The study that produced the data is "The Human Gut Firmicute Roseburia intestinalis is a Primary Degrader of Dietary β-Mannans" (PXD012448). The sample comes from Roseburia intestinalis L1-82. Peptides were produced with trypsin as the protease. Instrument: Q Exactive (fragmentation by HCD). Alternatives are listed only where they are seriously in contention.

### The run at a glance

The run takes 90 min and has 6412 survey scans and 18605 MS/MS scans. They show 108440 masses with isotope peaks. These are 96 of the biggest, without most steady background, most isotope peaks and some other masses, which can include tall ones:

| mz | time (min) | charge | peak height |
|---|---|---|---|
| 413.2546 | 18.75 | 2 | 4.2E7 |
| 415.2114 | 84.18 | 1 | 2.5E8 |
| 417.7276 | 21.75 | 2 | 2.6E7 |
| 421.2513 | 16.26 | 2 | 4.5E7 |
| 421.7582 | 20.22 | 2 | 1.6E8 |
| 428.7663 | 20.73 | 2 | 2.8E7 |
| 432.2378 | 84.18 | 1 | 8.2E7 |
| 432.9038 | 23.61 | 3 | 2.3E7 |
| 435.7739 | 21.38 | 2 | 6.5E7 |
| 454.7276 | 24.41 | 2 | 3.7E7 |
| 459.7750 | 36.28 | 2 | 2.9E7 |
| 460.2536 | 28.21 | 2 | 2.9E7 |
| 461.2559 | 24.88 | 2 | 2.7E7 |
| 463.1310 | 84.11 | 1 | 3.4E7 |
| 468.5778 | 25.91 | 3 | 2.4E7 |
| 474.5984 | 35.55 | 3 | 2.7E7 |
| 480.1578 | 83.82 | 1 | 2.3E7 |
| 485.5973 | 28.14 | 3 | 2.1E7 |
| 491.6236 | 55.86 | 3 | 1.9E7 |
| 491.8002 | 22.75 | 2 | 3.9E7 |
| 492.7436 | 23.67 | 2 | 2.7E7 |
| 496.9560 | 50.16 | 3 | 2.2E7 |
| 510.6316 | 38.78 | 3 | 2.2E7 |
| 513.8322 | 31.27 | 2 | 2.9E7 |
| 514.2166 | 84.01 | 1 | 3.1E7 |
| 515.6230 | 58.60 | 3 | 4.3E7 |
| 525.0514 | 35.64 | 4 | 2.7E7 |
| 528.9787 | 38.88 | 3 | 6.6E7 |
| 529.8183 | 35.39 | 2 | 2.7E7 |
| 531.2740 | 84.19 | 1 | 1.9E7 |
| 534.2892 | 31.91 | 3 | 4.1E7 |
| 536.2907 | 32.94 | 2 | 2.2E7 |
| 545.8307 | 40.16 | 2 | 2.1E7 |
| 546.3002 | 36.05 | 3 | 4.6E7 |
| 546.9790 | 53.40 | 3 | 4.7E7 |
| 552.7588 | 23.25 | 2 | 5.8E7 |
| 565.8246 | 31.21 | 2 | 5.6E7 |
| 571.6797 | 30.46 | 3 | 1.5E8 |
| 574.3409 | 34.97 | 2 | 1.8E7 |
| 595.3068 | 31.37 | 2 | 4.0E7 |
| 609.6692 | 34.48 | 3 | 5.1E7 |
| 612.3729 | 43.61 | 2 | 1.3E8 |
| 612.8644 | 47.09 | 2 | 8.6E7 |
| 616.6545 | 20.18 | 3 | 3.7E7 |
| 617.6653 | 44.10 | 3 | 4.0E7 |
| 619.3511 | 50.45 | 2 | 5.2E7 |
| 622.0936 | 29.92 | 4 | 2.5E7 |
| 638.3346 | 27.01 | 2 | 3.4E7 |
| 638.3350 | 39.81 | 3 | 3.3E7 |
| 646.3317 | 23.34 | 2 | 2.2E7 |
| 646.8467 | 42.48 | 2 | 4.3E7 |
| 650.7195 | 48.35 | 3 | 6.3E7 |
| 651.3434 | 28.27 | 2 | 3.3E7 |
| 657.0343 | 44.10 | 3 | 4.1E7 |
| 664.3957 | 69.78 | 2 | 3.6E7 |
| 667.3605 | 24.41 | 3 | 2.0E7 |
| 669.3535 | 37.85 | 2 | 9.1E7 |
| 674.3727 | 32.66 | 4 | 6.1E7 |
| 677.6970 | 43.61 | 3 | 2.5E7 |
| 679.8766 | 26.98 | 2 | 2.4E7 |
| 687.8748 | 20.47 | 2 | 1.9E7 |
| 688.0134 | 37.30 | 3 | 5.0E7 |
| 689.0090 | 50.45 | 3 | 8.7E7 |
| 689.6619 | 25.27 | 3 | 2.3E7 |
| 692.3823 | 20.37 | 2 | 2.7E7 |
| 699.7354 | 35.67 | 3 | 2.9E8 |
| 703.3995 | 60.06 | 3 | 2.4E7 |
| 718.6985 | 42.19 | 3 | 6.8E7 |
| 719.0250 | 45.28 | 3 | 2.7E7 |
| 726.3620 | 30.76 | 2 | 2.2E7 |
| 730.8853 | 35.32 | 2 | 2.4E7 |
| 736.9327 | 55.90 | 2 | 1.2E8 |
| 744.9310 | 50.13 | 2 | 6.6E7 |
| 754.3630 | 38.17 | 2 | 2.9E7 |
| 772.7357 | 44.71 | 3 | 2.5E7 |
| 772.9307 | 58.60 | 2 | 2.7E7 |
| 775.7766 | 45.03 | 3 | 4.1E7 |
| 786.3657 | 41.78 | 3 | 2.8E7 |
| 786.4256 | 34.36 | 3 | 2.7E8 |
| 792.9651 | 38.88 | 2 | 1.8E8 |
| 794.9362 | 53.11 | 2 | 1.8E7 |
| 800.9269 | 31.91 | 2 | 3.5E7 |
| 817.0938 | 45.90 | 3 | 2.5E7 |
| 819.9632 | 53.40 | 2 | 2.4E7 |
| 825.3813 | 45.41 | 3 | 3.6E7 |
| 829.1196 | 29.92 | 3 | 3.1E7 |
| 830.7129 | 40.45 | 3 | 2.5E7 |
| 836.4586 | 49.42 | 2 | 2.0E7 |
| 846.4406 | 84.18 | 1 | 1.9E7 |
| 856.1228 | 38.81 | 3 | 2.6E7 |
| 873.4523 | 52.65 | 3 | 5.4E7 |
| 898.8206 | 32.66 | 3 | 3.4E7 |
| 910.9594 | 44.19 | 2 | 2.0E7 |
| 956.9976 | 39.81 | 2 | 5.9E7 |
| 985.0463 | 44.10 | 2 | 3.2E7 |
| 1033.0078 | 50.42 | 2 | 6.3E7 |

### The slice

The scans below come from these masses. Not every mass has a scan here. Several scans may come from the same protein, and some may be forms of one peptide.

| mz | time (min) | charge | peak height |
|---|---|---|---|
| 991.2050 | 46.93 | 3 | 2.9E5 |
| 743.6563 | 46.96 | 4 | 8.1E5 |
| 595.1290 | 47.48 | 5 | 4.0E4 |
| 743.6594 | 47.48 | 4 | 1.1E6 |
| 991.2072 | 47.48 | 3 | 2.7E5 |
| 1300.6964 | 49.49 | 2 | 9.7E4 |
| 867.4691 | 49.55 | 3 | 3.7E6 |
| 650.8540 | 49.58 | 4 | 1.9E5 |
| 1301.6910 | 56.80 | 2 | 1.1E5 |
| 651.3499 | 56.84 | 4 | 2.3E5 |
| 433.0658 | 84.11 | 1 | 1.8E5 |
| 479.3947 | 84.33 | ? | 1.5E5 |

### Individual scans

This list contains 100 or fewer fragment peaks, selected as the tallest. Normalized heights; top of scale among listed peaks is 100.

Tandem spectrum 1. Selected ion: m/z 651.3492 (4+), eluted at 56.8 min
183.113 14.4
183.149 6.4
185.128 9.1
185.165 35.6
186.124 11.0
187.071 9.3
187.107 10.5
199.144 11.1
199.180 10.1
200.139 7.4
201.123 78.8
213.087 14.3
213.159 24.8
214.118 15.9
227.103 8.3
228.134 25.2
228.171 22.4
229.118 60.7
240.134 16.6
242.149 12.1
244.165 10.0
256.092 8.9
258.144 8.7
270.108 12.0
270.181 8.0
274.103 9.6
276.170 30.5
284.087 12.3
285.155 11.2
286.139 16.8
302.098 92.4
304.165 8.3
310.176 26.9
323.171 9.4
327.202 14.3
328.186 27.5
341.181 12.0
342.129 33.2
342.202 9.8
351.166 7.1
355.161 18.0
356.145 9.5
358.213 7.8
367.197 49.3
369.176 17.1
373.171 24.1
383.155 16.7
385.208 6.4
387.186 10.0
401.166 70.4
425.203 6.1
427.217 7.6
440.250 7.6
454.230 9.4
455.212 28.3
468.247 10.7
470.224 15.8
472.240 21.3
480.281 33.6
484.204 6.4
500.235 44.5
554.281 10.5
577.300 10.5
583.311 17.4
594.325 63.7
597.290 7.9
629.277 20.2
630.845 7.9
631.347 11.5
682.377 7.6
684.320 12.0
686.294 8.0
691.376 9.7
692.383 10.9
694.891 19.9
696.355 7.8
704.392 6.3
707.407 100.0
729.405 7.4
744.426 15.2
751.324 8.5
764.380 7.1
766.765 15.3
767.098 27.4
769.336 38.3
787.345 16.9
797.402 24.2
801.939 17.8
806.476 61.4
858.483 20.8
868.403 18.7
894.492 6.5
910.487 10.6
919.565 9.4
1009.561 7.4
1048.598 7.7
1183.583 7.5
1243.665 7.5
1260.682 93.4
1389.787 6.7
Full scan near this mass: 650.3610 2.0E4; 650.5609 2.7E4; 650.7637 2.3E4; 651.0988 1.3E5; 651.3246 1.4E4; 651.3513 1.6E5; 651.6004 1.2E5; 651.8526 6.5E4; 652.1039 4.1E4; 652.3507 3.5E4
Peaks accounted for: {"707.407": "y6", "1260.682": "y11", "302.098": "b3", "201.123": "internal TV", "401.166": "b4", "594.325": "y5", "806.476": "y7", "229.118": "internal EV", "367.197": "y3", "500.235": "b5", "769.336": "b8-H2O", "185.165": "internal VI-CO", "480.281": "y4", "342.129": "internal PDE", "455.212": "internal PDEI", "328.186": "internal EVV", "310.176": "y2", "228.134": "internal LN", "213.159": "internal VI", "373.171": "a4", "228.171": "internal VK", "472.240": "a5", "858.483": "y15^2+", "629.277": "b6", "694.891": "y12^2+", "868.403": "b9-H2O", "801.939": "y14^2+", "787.345": "b8", "286.139": "internal GEV", "383.155": "b4-H2O", "240.134": "internal GTV-H2O", "470.224": "internal KPDE", "744.426": "y13^2+", "183.113": "internal TV-H2O", "213.087": "internal PD", "327.202": "internal VLN", "284.087": "b3-H2O", "341.181": "internal KPD", "631.347": "y11^2+ 13C", "285.155": "internal NIG", "199.144": "internal VV", "554.281": "internal PDEIV", "577.300": "y5-NH3", "387.186": "internal VEGT", "342.202": "internal EIV", "274.103": "a3", "919.565": "y8", "187.071": "internal GE", "258.144": "internal GTV", "686.294": "b7", "630.845": "y11^2+", "1048.598": "y9", "440.250": "internal DVKP", "1243.665": "y23^2+", "200.139": "internal LN-CO", "385.208": "internal GEVV"}
Match: N(+0.98)GEVVEGTVIDVKPDEIVLNIGYK as its M+1 isotope
Confidence: 0.90
Other contenders: none

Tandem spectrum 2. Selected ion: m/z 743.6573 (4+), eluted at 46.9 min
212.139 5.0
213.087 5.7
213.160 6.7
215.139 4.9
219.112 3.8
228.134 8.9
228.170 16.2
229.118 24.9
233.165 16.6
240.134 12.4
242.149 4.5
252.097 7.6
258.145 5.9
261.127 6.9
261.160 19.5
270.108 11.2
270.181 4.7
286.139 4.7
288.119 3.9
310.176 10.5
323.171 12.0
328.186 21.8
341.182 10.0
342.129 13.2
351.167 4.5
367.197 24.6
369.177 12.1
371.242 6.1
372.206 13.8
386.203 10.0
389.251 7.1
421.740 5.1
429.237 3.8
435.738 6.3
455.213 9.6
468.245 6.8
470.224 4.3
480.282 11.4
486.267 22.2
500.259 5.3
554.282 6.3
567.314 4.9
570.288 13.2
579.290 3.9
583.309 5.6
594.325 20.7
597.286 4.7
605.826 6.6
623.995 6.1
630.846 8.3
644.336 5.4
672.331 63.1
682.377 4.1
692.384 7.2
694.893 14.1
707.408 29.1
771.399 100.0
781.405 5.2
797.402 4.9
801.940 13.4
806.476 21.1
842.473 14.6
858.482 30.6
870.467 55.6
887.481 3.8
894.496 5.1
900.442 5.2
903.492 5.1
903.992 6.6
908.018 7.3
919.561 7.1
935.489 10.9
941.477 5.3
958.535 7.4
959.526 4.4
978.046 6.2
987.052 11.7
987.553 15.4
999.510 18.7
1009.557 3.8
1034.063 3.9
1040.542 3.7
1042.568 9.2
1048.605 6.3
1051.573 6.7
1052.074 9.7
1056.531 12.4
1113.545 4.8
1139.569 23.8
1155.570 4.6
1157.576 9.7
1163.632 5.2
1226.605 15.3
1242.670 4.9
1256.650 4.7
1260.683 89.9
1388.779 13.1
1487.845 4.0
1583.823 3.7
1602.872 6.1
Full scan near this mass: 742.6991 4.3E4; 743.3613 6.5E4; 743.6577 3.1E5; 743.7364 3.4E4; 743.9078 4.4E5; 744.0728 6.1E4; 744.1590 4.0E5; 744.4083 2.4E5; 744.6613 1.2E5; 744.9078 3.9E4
Peaks accounted for: {"771.399": "b7", "1260.683": "y11", "672.331": "b6", "870.467": "b8", "858.482": "y15^2+", "707.408": "y6", "229.118": "internal EV", "367.197": "y3", "1139.569": "b11-H2O", "486.267": "b4", "328.186": "internal EVV", "806.476": "y7", "594.325": "y5", "999.510": "b9", "228.170": "internal VK", "987.553": "y18^2+ 13C", "842.473": "a8", "694.893": "y12^2+", "801.940": "y14^2+", "342.129": "internal PDE", "570.288": "b11-H2O^2+", "1388.779": "y12", "240.134": "internal GTV-H2O", "1056.531": "b10", "987.052": "y18^2+", "480.282": "y4", "270.108": "internal EGT-H2O", "310.176": "y2", "341.182": "internal KPD", "386.203": "b7^2+", "1157.576": "b11", "1052.074": "y19^2+ 13C", "455.213": "internal PDEI", "1042.568": "y19-H2O^2+", "228.134": "internal LN", "630.846": "y11^2+", "958.535": "y17^2+", "908.018": "y16^2+", "919.561": "y8", "213.160": "internal VI", "1051.573": "y19^2+", "554.282": "internal PDEIV", "1048.605": "y9", "435.738": "b8^2+", "978.046": "y18-H2O^2+", "1602.872": "y14", "371.242": "b3", "258.145": "internal GTV", "213.087": "internal PD", "644.336": "a6", "500.259": "b9^2+", "1163.632": "y10", "1242.670": "y11-H2O", "215.139": "b2", "286.139": "internal GEV", "1256.650": "b12", "470.224": "internal KPDE", "1487.845": "y13", "579.290": "b11^2+", "288.119": "internal EGT", "429.237": "internal TVID", "1583.823": "b15"}
Match: TIRN(+0.98)GEVVEGTVIDVKPDEIVLNIGYK
Confidence: 0.98
Other contenders: none

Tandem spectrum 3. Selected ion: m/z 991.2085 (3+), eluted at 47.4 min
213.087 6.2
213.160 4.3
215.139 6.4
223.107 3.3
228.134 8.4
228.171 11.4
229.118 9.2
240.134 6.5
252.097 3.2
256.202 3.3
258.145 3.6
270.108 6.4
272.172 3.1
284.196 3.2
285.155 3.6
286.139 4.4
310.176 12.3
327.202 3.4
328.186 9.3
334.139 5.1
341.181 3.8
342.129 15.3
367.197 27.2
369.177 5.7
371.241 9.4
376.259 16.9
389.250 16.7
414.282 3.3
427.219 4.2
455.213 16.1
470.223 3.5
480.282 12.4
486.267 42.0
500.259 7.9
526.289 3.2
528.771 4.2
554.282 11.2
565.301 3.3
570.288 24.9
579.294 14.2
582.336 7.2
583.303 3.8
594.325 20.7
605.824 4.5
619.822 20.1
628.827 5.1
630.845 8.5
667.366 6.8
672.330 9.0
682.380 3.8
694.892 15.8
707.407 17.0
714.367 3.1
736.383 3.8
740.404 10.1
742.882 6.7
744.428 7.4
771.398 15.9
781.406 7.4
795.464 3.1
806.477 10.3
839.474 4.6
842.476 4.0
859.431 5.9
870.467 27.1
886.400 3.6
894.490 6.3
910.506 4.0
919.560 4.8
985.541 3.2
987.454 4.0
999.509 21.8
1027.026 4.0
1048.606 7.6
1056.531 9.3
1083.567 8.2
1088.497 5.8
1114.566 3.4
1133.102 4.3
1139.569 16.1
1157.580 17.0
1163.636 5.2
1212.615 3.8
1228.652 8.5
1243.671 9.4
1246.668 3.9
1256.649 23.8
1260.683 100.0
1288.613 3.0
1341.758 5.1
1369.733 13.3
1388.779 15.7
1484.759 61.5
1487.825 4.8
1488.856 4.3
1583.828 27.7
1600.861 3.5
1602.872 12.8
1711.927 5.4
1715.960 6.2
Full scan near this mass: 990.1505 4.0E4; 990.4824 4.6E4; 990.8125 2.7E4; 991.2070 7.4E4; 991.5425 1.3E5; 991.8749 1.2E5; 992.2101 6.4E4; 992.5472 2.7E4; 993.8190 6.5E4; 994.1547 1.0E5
Same neutral mass as scan 2, at another charge. Recurring here: scan 2's y8, y9, y10, y11, y11^2+, y12, y12^2+ and y14.
Peaks accounted for: {"1260.683": "y11", "1484.759": "b14", "486.267": "b4", "1583.828": "b15", "367.197": "y3", "870.467": "b8", "570.288": "b11-H2O^2+", "1256.649": "b12", "999.509": "b9", "594.325": "y5", "619.822": "b12-H2O^2+", "707.407": "y6", "1157.580": "b11", "1139.569": "b11-H2O", "455.213": "internal PDEI", "771.398": "b7", "694.892": "y12^2+", "1388.779": "y12", "342.129": "internal PDE", "579.294": "b11^2+", "1369.733": "b13", "1602.872": "y14", "480.282": "y4", "310.176": "y2", "228.171": "internal VK", "554.282": "internal PDEIV", "806.477": "y7", "1243.671": "y23^2+", "371.241": "b3", "328.186": "internal EVV", "1056.531": "b10", "229.118": "internal EV", "672.330": "b6", "1228.652": "a12", "630.845": "y11^2+", "228.134": "internal LN", "1083.567": "b20^2+", "500.259": "b9^2+", "1048.606": "y9", "744.428": "y13^2+", "667.366": "internal PDEIVL", "742.882": "b14^2+", "240.134": "internal GTV-H2O", "215.139": "b2", "213.087": "internal PD", "1715.960": "y15", "1711.927": "b16", "1163.636": "y10", "628.827": "b12^2+", "919.560": "y8", "286.139": "internal GEV", "1133.102": "b21^2+", "213.160": "internal VI", "528.771": "b10^2+", "842.476": "a8", "1027.026": "b19^2+", "1246.668": "b23^2+", "341.181": "internal KPD", "285.155": "internal NIG", "258.145": "internal GTV", "470.223": "internal KPDE", "327.202": "internal VLN"}
Match: TIRN(+0.98)GEVVEGTVIDVKPDEIVLNIGYK
Confidence: 0.98
Other contenders: none

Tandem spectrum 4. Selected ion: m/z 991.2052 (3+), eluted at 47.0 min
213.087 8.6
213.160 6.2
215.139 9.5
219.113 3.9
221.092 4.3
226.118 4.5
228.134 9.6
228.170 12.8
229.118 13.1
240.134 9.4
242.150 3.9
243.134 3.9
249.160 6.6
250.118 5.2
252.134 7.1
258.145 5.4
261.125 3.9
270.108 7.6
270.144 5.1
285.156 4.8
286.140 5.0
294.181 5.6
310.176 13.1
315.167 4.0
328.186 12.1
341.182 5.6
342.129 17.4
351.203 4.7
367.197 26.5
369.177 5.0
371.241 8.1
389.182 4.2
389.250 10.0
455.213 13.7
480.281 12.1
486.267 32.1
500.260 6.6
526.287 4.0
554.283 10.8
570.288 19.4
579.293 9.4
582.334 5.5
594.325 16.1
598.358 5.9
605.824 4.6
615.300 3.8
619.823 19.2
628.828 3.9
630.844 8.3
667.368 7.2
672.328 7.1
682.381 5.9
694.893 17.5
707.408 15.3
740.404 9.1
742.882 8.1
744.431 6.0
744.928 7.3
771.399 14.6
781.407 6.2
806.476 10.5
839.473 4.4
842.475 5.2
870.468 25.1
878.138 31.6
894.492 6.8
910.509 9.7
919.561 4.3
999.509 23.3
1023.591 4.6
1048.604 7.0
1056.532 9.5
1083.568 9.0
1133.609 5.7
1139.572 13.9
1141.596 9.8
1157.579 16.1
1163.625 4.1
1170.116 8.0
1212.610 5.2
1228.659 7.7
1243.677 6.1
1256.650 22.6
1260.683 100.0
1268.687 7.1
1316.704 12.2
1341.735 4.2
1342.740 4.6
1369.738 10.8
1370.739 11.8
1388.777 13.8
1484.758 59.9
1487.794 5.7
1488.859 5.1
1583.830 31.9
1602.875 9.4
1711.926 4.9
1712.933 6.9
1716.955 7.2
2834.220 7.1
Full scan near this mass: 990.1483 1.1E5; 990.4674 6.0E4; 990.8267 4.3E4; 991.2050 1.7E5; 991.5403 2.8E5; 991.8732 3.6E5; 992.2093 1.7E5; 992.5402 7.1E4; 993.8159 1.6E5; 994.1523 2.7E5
The same neutral mass as scan 2, at another charge and at about the same time. The peaks in common include scan 2's y8, y9, y10, y11, y11^2+, y12, y12^2+ and y14.
Peaks accounted for: {"1260.683": "y11", "1484.758": "b14", "486.267": "b4", "1583.830": "b15", "367.197": "y3", "870.468": "b8", "999.509": "b9", "1256.650": "b12", "570.288": "b11-H2O^2+", "619.823": "b12-H2O^2+", "694.893": "y12^2+", "342.129": "internal PDE", "594.325": "y5", "1157.579": "b11", "707.408": "y6", "771.399": "b7", "1139.572": "b11-H2O", "1388.777": "y12", "455.213": "internal PDEI", "229.118": "internal EV", "310.176": "y2", "228.170": "internal VK", "328.186": "internal EVV", "480.281": "y4", "1370.739": "b13 13C", "554.283": "internal PDEIV", "1369.738": "b13", "806.476": "y7", "228.134": "internal LN", "215.139": "b2", "1056.532": "b10", "1602.875": "y14", "579.293": "b11^2+", "240.134": "internal GTV-H2O", "1083.568": "b20^2+", "213.087": "internal PD", "630.844": "y11^2+", "371.241": "b3", "742.882": "b14^2+", "1228.659": "a12", "744.928": "y13^2+ 13C", "667.368": "internal PDEIVL", "672.328": "b6", "1048.604": "y9", "1712.933": "b16 13C", "500.260": "b9^2+", "213.160": "internal VI", "1243.677": "y23^2+", "744.431": "y13^2+", "341.182": "internal KPD", "258.145": "internal GTV", "842.475": "a8", "286.140": "internal GEV", "1711.926": "b16", "285.156": "internal NIG", "1342.740": "a13 13C", "919.561": "y8", "221.092": "internal GY", "1341.735": "a13", "1163.625": "y10", "243.134": "internal EI", "628.828": "b12^2+"}
Match: TIRN(+0.98)GEVVEGTVIDVKPDEIVLNIGYK
Confidence: 0.99
Other contenders: none

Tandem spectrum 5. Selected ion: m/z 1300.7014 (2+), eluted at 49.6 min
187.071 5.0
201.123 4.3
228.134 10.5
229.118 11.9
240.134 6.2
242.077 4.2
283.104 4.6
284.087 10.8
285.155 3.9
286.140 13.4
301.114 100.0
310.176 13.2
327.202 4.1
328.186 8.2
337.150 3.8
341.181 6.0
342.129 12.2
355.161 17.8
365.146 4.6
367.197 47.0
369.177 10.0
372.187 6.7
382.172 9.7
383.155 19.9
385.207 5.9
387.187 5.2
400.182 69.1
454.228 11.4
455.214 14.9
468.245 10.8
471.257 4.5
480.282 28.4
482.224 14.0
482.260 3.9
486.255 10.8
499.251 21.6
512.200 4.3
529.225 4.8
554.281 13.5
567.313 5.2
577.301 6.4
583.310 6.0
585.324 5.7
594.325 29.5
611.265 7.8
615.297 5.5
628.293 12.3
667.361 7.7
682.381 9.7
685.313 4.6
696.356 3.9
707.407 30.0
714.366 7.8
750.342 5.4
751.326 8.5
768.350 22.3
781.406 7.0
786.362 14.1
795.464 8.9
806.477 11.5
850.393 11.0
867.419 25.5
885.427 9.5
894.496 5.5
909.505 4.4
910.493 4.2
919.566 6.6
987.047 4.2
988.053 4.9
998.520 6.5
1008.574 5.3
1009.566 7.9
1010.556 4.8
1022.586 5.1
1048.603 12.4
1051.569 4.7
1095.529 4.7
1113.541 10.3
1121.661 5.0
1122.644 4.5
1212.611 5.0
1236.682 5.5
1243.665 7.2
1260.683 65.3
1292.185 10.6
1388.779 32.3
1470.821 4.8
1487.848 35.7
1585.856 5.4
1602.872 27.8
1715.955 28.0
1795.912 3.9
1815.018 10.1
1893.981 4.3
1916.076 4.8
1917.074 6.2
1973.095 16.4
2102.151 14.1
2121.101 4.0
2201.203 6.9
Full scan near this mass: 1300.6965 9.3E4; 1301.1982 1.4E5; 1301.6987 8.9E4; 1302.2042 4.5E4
Against scan 4, the neutral mass is about 371.21 Da lighter. Recurring here: scan 4's y6, y7, y8, y9, y11, y12, y14 and y23^2+. Moved by the same mass: scan 4's b6 to 301.114 (b3 here), b8 to 499.251 (b5 here), b9 to 628.293 (b6 here), b10 to 685.313 (b7 here), b11 to 786.362 (b8 here).
Peaks accounted for: {"301.114": "b3", "400.182": "b4", "1260.683": "y11", "367.197": "y3", "1487.848": "y13", "1388.779": "y12", "707.407": "y6", "594.325": "y5", "480.282": "y4", "1715.955": "y15", "1602.872": "y14", "867.419": "b9-H2O", "768.350": "b8-H2O", "499.251": "b5", "383.155": "b4-NH3", "1973.095": "y18", "455.214": "internal PDEI", "786.362": "b8", "2102.151": "y19", "482.224": "b5-NH3", "554.281": "internal PDEIV", "286.140": "internal GEV", "310.176": "y2", "1048.603": "y9", "628.293": "b6", "342.129": "internal PDE", "229.118": "internal EV", "806.477": "y7", "284.087": "b3-NH3", "1292.185": "parent-NH3^2+", "228.134": "internal LN", "1113.541": "b11", "1815.018": "y16", "382.172": "b4-H2O", "885.427": "b9", "328.186": "internal EVV", "611.265": "b6-NH3", "667.361": "internal PDEIVL", "1243.665": "y23^2+", "2201.203": "y20", "372.187": "a4", "919.566": "y8", "998.520": "b10", "577.301": "y5-NH3", "1917.074": "y17 13C", "341.181": "internal KPD", "385.207": "internal GEVV", "1585.856": "y14-NH3", "387.187": "internal VEGT", "1212.611": "b12", "187.071": "internal GE", "1470.821": "y13-NH3", "1916.076": "y17", "1051.569": "y19^2+", "1095.529": "b11-H2O", "283.104": "b3-H2O", "685.313": "b7", "471.257": "a5", "201.123": "internal TV", "1893.981": "b18", "987.047": "y18^2+", "327.202": "internal VLN", "2121.101": "b20", "285.155": "internal NIG"}
Match: NGEVVEGTVIDVKPDEIVLNIGYK
Confidence: 0.99
Other contenders: none

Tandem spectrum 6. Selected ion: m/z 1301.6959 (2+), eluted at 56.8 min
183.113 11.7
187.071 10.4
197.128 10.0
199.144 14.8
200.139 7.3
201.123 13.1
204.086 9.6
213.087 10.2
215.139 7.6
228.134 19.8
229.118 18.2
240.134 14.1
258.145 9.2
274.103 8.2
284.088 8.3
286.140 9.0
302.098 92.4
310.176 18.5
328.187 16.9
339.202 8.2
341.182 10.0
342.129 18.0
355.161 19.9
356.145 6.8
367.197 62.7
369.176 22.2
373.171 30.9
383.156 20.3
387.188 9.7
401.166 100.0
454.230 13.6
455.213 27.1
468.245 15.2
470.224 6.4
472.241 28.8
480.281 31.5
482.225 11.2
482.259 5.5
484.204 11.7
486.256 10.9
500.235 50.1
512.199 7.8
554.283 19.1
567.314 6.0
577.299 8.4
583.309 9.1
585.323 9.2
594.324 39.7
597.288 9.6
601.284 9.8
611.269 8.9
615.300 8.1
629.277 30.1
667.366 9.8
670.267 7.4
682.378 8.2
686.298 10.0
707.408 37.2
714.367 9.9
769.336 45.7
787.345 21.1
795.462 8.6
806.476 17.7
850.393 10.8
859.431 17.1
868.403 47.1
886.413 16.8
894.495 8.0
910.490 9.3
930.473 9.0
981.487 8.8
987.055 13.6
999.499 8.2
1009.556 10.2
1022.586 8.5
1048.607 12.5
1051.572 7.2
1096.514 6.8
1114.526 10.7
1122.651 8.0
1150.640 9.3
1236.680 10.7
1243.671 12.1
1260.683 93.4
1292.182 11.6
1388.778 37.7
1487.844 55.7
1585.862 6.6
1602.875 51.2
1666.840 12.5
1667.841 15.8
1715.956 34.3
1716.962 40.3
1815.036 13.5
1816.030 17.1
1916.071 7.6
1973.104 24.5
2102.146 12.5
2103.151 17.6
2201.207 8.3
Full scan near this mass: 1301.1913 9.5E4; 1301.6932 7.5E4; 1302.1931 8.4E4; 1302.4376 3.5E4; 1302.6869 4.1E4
Peaks accounted for: {"401.166": "b4", "1260.683": "y11", "302.098": "b3", "367.197": "y3", "1487.844": "y13", "1602.875": "y14", "500.235": "b5", "868.403": "b9-H2O", "769.336": "b8-H2O", "1716.962": "y15 13C", "594.324": "y5", "1388.778": "y12", "707.408": "y6", "1715.956": "y15", "480.281": "y4", "373.171": "a4", "629.277": "b6", "472.241": "a5", "455.213": "internal PDEI", "1973.104": "y18", "787.345": "b8", "383.156": "b4-H2O", "228.134": "internal LN", "554.283": "internal PDEIV", "310.176": "y2", "229.118": "internal EV", "342.129": "internal PDE", "806.476": "y7", "2103.151": "y19 13C", "1816.030": "y16 13C", "328.187": "internal EVV", "886.413": "b9", "199.144": "internal VV", "240.134": "internal GTV-H2O", "987.055": "y18^2+", "1815.036": "y16", "201.123": "internal TV", "1048.607": "y9", "2102.146": "y19", "1243.671": "y23^2+", "183.113": "internal TV-H2O", "1292.182": "parent-H2O^2+", "482.225": "b5-H2O", "1114.526": "b11", "187.071": "internal GE", "213.087": "internal PD", "686.298": "b7", "341.182": "internal KPD", "601.284": "a6", "667.366": "internal PDEIVL", "387.188": "internal VEGT", "1150.640": "y21^2+", "258.145": "internal GTV", "286.140": "internal GEV", "611.269": "b6-H2O", "981.487": "b10-H2O", "577.299": "y5-NH3", "284.088": "b3-H2O", "2201.207": "y20", "274.103": "a3", "999.499": "b10", "1916.071": "y17", "200.139": "internal LN-CO", "1051.572": "y19^2+", "1096.514": "b11-H2O", "470.224": "internal KPDE"}
Match: N(+0.98)GEVVEGTVIDVKPDEIVLNIGYK as its M+1 isotope
Confidence: 0.90
Other contenders: none

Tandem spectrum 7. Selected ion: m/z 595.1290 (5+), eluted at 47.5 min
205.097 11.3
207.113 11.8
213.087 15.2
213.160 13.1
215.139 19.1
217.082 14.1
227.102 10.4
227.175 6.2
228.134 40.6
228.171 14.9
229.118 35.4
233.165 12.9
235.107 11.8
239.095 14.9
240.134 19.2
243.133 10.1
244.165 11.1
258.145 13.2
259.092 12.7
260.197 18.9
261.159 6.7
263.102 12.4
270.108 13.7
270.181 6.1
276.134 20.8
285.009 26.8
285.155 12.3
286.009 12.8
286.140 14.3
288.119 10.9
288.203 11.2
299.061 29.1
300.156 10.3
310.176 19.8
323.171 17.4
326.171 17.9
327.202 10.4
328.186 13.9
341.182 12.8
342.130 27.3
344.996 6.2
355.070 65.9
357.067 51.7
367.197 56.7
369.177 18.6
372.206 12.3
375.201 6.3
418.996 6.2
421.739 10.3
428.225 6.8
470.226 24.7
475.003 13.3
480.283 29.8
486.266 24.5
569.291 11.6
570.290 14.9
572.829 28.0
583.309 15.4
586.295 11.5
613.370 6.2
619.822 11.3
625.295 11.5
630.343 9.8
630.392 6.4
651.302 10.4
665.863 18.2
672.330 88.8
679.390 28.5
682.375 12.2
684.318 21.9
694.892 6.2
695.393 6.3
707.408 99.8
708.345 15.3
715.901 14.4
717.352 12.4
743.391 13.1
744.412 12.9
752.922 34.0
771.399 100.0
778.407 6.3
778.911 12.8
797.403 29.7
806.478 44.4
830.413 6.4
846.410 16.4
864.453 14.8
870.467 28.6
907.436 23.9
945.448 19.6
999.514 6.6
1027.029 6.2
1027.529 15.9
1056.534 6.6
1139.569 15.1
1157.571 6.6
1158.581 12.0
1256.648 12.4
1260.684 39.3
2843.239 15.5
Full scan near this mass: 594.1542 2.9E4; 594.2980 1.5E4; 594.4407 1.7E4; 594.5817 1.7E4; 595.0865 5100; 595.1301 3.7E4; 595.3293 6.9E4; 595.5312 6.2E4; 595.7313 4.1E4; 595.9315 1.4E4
The same neutral mass as scan 3, in a different charge state and at about the same time. Shared peaks include that scan's b19^2+, y2, y3, y4, y6, y7, y11 and y12^2+.
Peaks accounted for: {"771.399": "b7", "707.408": "y6", "672.330": "b6", "367.197": "y3", "806.478": "y7", "1260.684": "y11", "480.283": "y4", "870.467": "b8", "342.130": "internal PDE", "470.226": "internal KPDE", "486.266": "b4", "310.176": "y2", "240.134": "internal GTV-H2O", "215.139": "b2", "1139.569": "b11-H2O", "570.290": "b11-H2O^2+", "286.140": "internal GEV", "328.186": "internal EVV", "270.108": "internal EGT-H2O", "258.145": "internal GTV", "341.182": "internal KPD", "1256.648": "b12", "285.155": "internal NIG", "619.822": "b12-H2O^2+", "288.119": "internal EGT", "327.202": "internal VLN", "1056.534": "b10", "1157.571": "b11", "999.514": "b9", "695.393": "y12^2+ 13C", "1027.029": "b19^2+", "694.892": "y12^2+"}
Match: TIRN(+0.98)GEVVEGTVIDVKPDEIVLNIGYK
Confidence: 0.98
Other contenders: none

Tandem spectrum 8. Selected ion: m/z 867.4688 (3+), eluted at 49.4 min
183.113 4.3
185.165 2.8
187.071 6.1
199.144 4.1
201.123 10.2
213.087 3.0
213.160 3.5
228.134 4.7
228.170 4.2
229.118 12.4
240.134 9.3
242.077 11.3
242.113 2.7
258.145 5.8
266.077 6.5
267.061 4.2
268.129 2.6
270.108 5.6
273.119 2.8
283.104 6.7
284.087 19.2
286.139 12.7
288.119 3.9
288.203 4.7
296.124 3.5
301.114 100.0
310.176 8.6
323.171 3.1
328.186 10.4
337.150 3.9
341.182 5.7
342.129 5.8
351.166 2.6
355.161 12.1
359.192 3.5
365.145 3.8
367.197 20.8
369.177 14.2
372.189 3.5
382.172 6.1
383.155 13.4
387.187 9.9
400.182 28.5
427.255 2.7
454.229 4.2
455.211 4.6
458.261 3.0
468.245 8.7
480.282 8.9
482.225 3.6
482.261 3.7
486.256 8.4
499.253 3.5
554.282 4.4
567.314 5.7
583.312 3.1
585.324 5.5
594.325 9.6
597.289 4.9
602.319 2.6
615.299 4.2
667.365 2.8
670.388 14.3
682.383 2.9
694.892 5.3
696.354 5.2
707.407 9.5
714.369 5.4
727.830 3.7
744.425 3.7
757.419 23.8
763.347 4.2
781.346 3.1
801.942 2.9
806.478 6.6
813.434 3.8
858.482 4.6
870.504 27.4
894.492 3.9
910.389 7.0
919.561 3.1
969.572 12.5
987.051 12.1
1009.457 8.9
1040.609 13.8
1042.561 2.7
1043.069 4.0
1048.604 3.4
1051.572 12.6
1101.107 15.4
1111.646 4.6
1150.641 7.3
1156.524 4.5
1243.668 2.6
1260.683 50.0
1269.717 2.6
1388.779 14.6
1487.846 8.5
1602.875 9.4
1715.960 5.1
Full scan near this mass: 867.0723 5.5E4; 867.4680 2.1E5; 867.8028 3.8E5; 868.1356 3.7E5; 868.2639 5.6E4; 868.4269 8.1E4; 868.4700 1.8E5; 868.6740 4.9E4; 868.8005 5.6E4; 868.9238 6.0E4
Same neutral mass as scan 5, at another charge and at about the same time. Recurring here: scan 5's y11, y12, y13, y14, y15, y18^2+, y19^2+ and y23^2+.
Peaks accounted for: {"301.114": "b3", "1260.683": "y11", "400.182": "b4", "367.197": "y3", "284.087": "b3-NH3", "1101.107": "y20^2+", "1388.779": "y12", "383.155": "b4-NH3", "286.139": "internal GEV", "1051.572": "y19^2+", "229.118": "internal EV", "987.051": "y18^2+", "328.186": "internal EVV", "201.123": "internal TV", "387.187": "internal VEGT", "594.325": "y5", "707.407": "y6", "1602.875": "y14", "240.134": "internal GTV-H2O", "480.282": "y4", "310.176": "y2", "1487.846": "y13", "1150.641": "y21^2+", "283.104": "b3-H2O", "806.478": "y7", "187.071": "internal GE", "382.172": "b4-H2O", "258.145": "internal GTV", "342.129": "internal PDE", "341.182": "internal KPD", "270.108": "internal EGT-H2O", "694.892": "y12^2+", "1715.960": "y15", "228.134": "internal LN", "858.482": "y15^2+", "455.211": "internal PDEI", "554.282": "internal PDEIV", "183.113": "internal TV-H2O", "228.170": "internal VK", "199.144": "internal VV", "1043.069": "y19-H2O^2+ 13C", "288.119": "internal EGT", "744.425": "y13^2+", "482.225": "b5-NH3", "213.160": "internal VI", "372.189": "a4", "499.253": "b5", "1048.604": "y9", "919.561": "y8", "213.087": "internal PD", "801.942": "y14^2+", "185.165": "internal VI-CO", "667.365": "internal PDEIVL", "273.119": "a3", "1042.561": "y19-H2O^2+", "427.255": "internal VIDV", "1243.668": "y23^2+", "268.129": "internal GEV-H2O"}
Match: NGEVVEGTVIDVKPDEIVLNIGYK
Confidence: 0.99
Other contenders: none

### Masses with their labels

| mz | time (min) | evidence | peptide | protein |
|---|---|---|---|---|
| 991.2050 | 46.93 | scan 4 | TIRN(+0.98)GEVVEGTVIDVKPDEIVLNIGYK | rps1 |
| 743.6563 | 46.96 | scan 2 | TIRN(+0.98)GEVVEGTVIDVKPDEIVLNIGYK | rps1 |
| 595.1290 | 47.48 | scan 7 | TIRN(+0.98)GEVVEGTVIDVKPDEIVLNIGYK | rps1 |
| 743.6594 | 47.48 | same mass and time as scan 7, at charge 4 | TIRN(+0.98)GEVVEGTVIDVKPDEIVLNIGYK | rps1 |
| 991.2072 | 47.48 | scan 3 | TIRN(+0.98)GEVVEGTVIDVKPDEIVLNIGYK | rps1 |
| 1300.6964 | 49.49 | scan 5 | NGEVVEGTVIDVKPDEIVLNIGYK | rps1 |
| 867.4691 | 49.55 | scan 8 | NGEVVEGTVIDVKPDEIVLNIGYK | rps1 |
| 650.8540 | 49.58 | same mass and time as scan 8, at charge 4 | NGEVVEGTVIDVKPDEIVLNIGYK | rps1 |
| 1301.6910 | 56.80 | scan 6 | N(+0.98)GEVVEGTVIDVKPDEIVLNIGYK as its M+1 isotope | rps1 |
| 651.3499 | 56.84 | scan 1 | N(+0.98)GEVVEGTVIDVKPDEIVLNIGYK as its M+1 isotope | rps1 |
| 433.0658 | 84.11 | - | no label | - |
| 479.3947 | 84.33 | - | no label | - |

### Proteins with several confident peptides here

- Scans 1, 2, 3, 4, 5, 6, 7 and 8: 2 peptides of 30S ribosomal protein S1 (rps1, C7GDH9). These scans cover residues 16-42 of its 374 residues.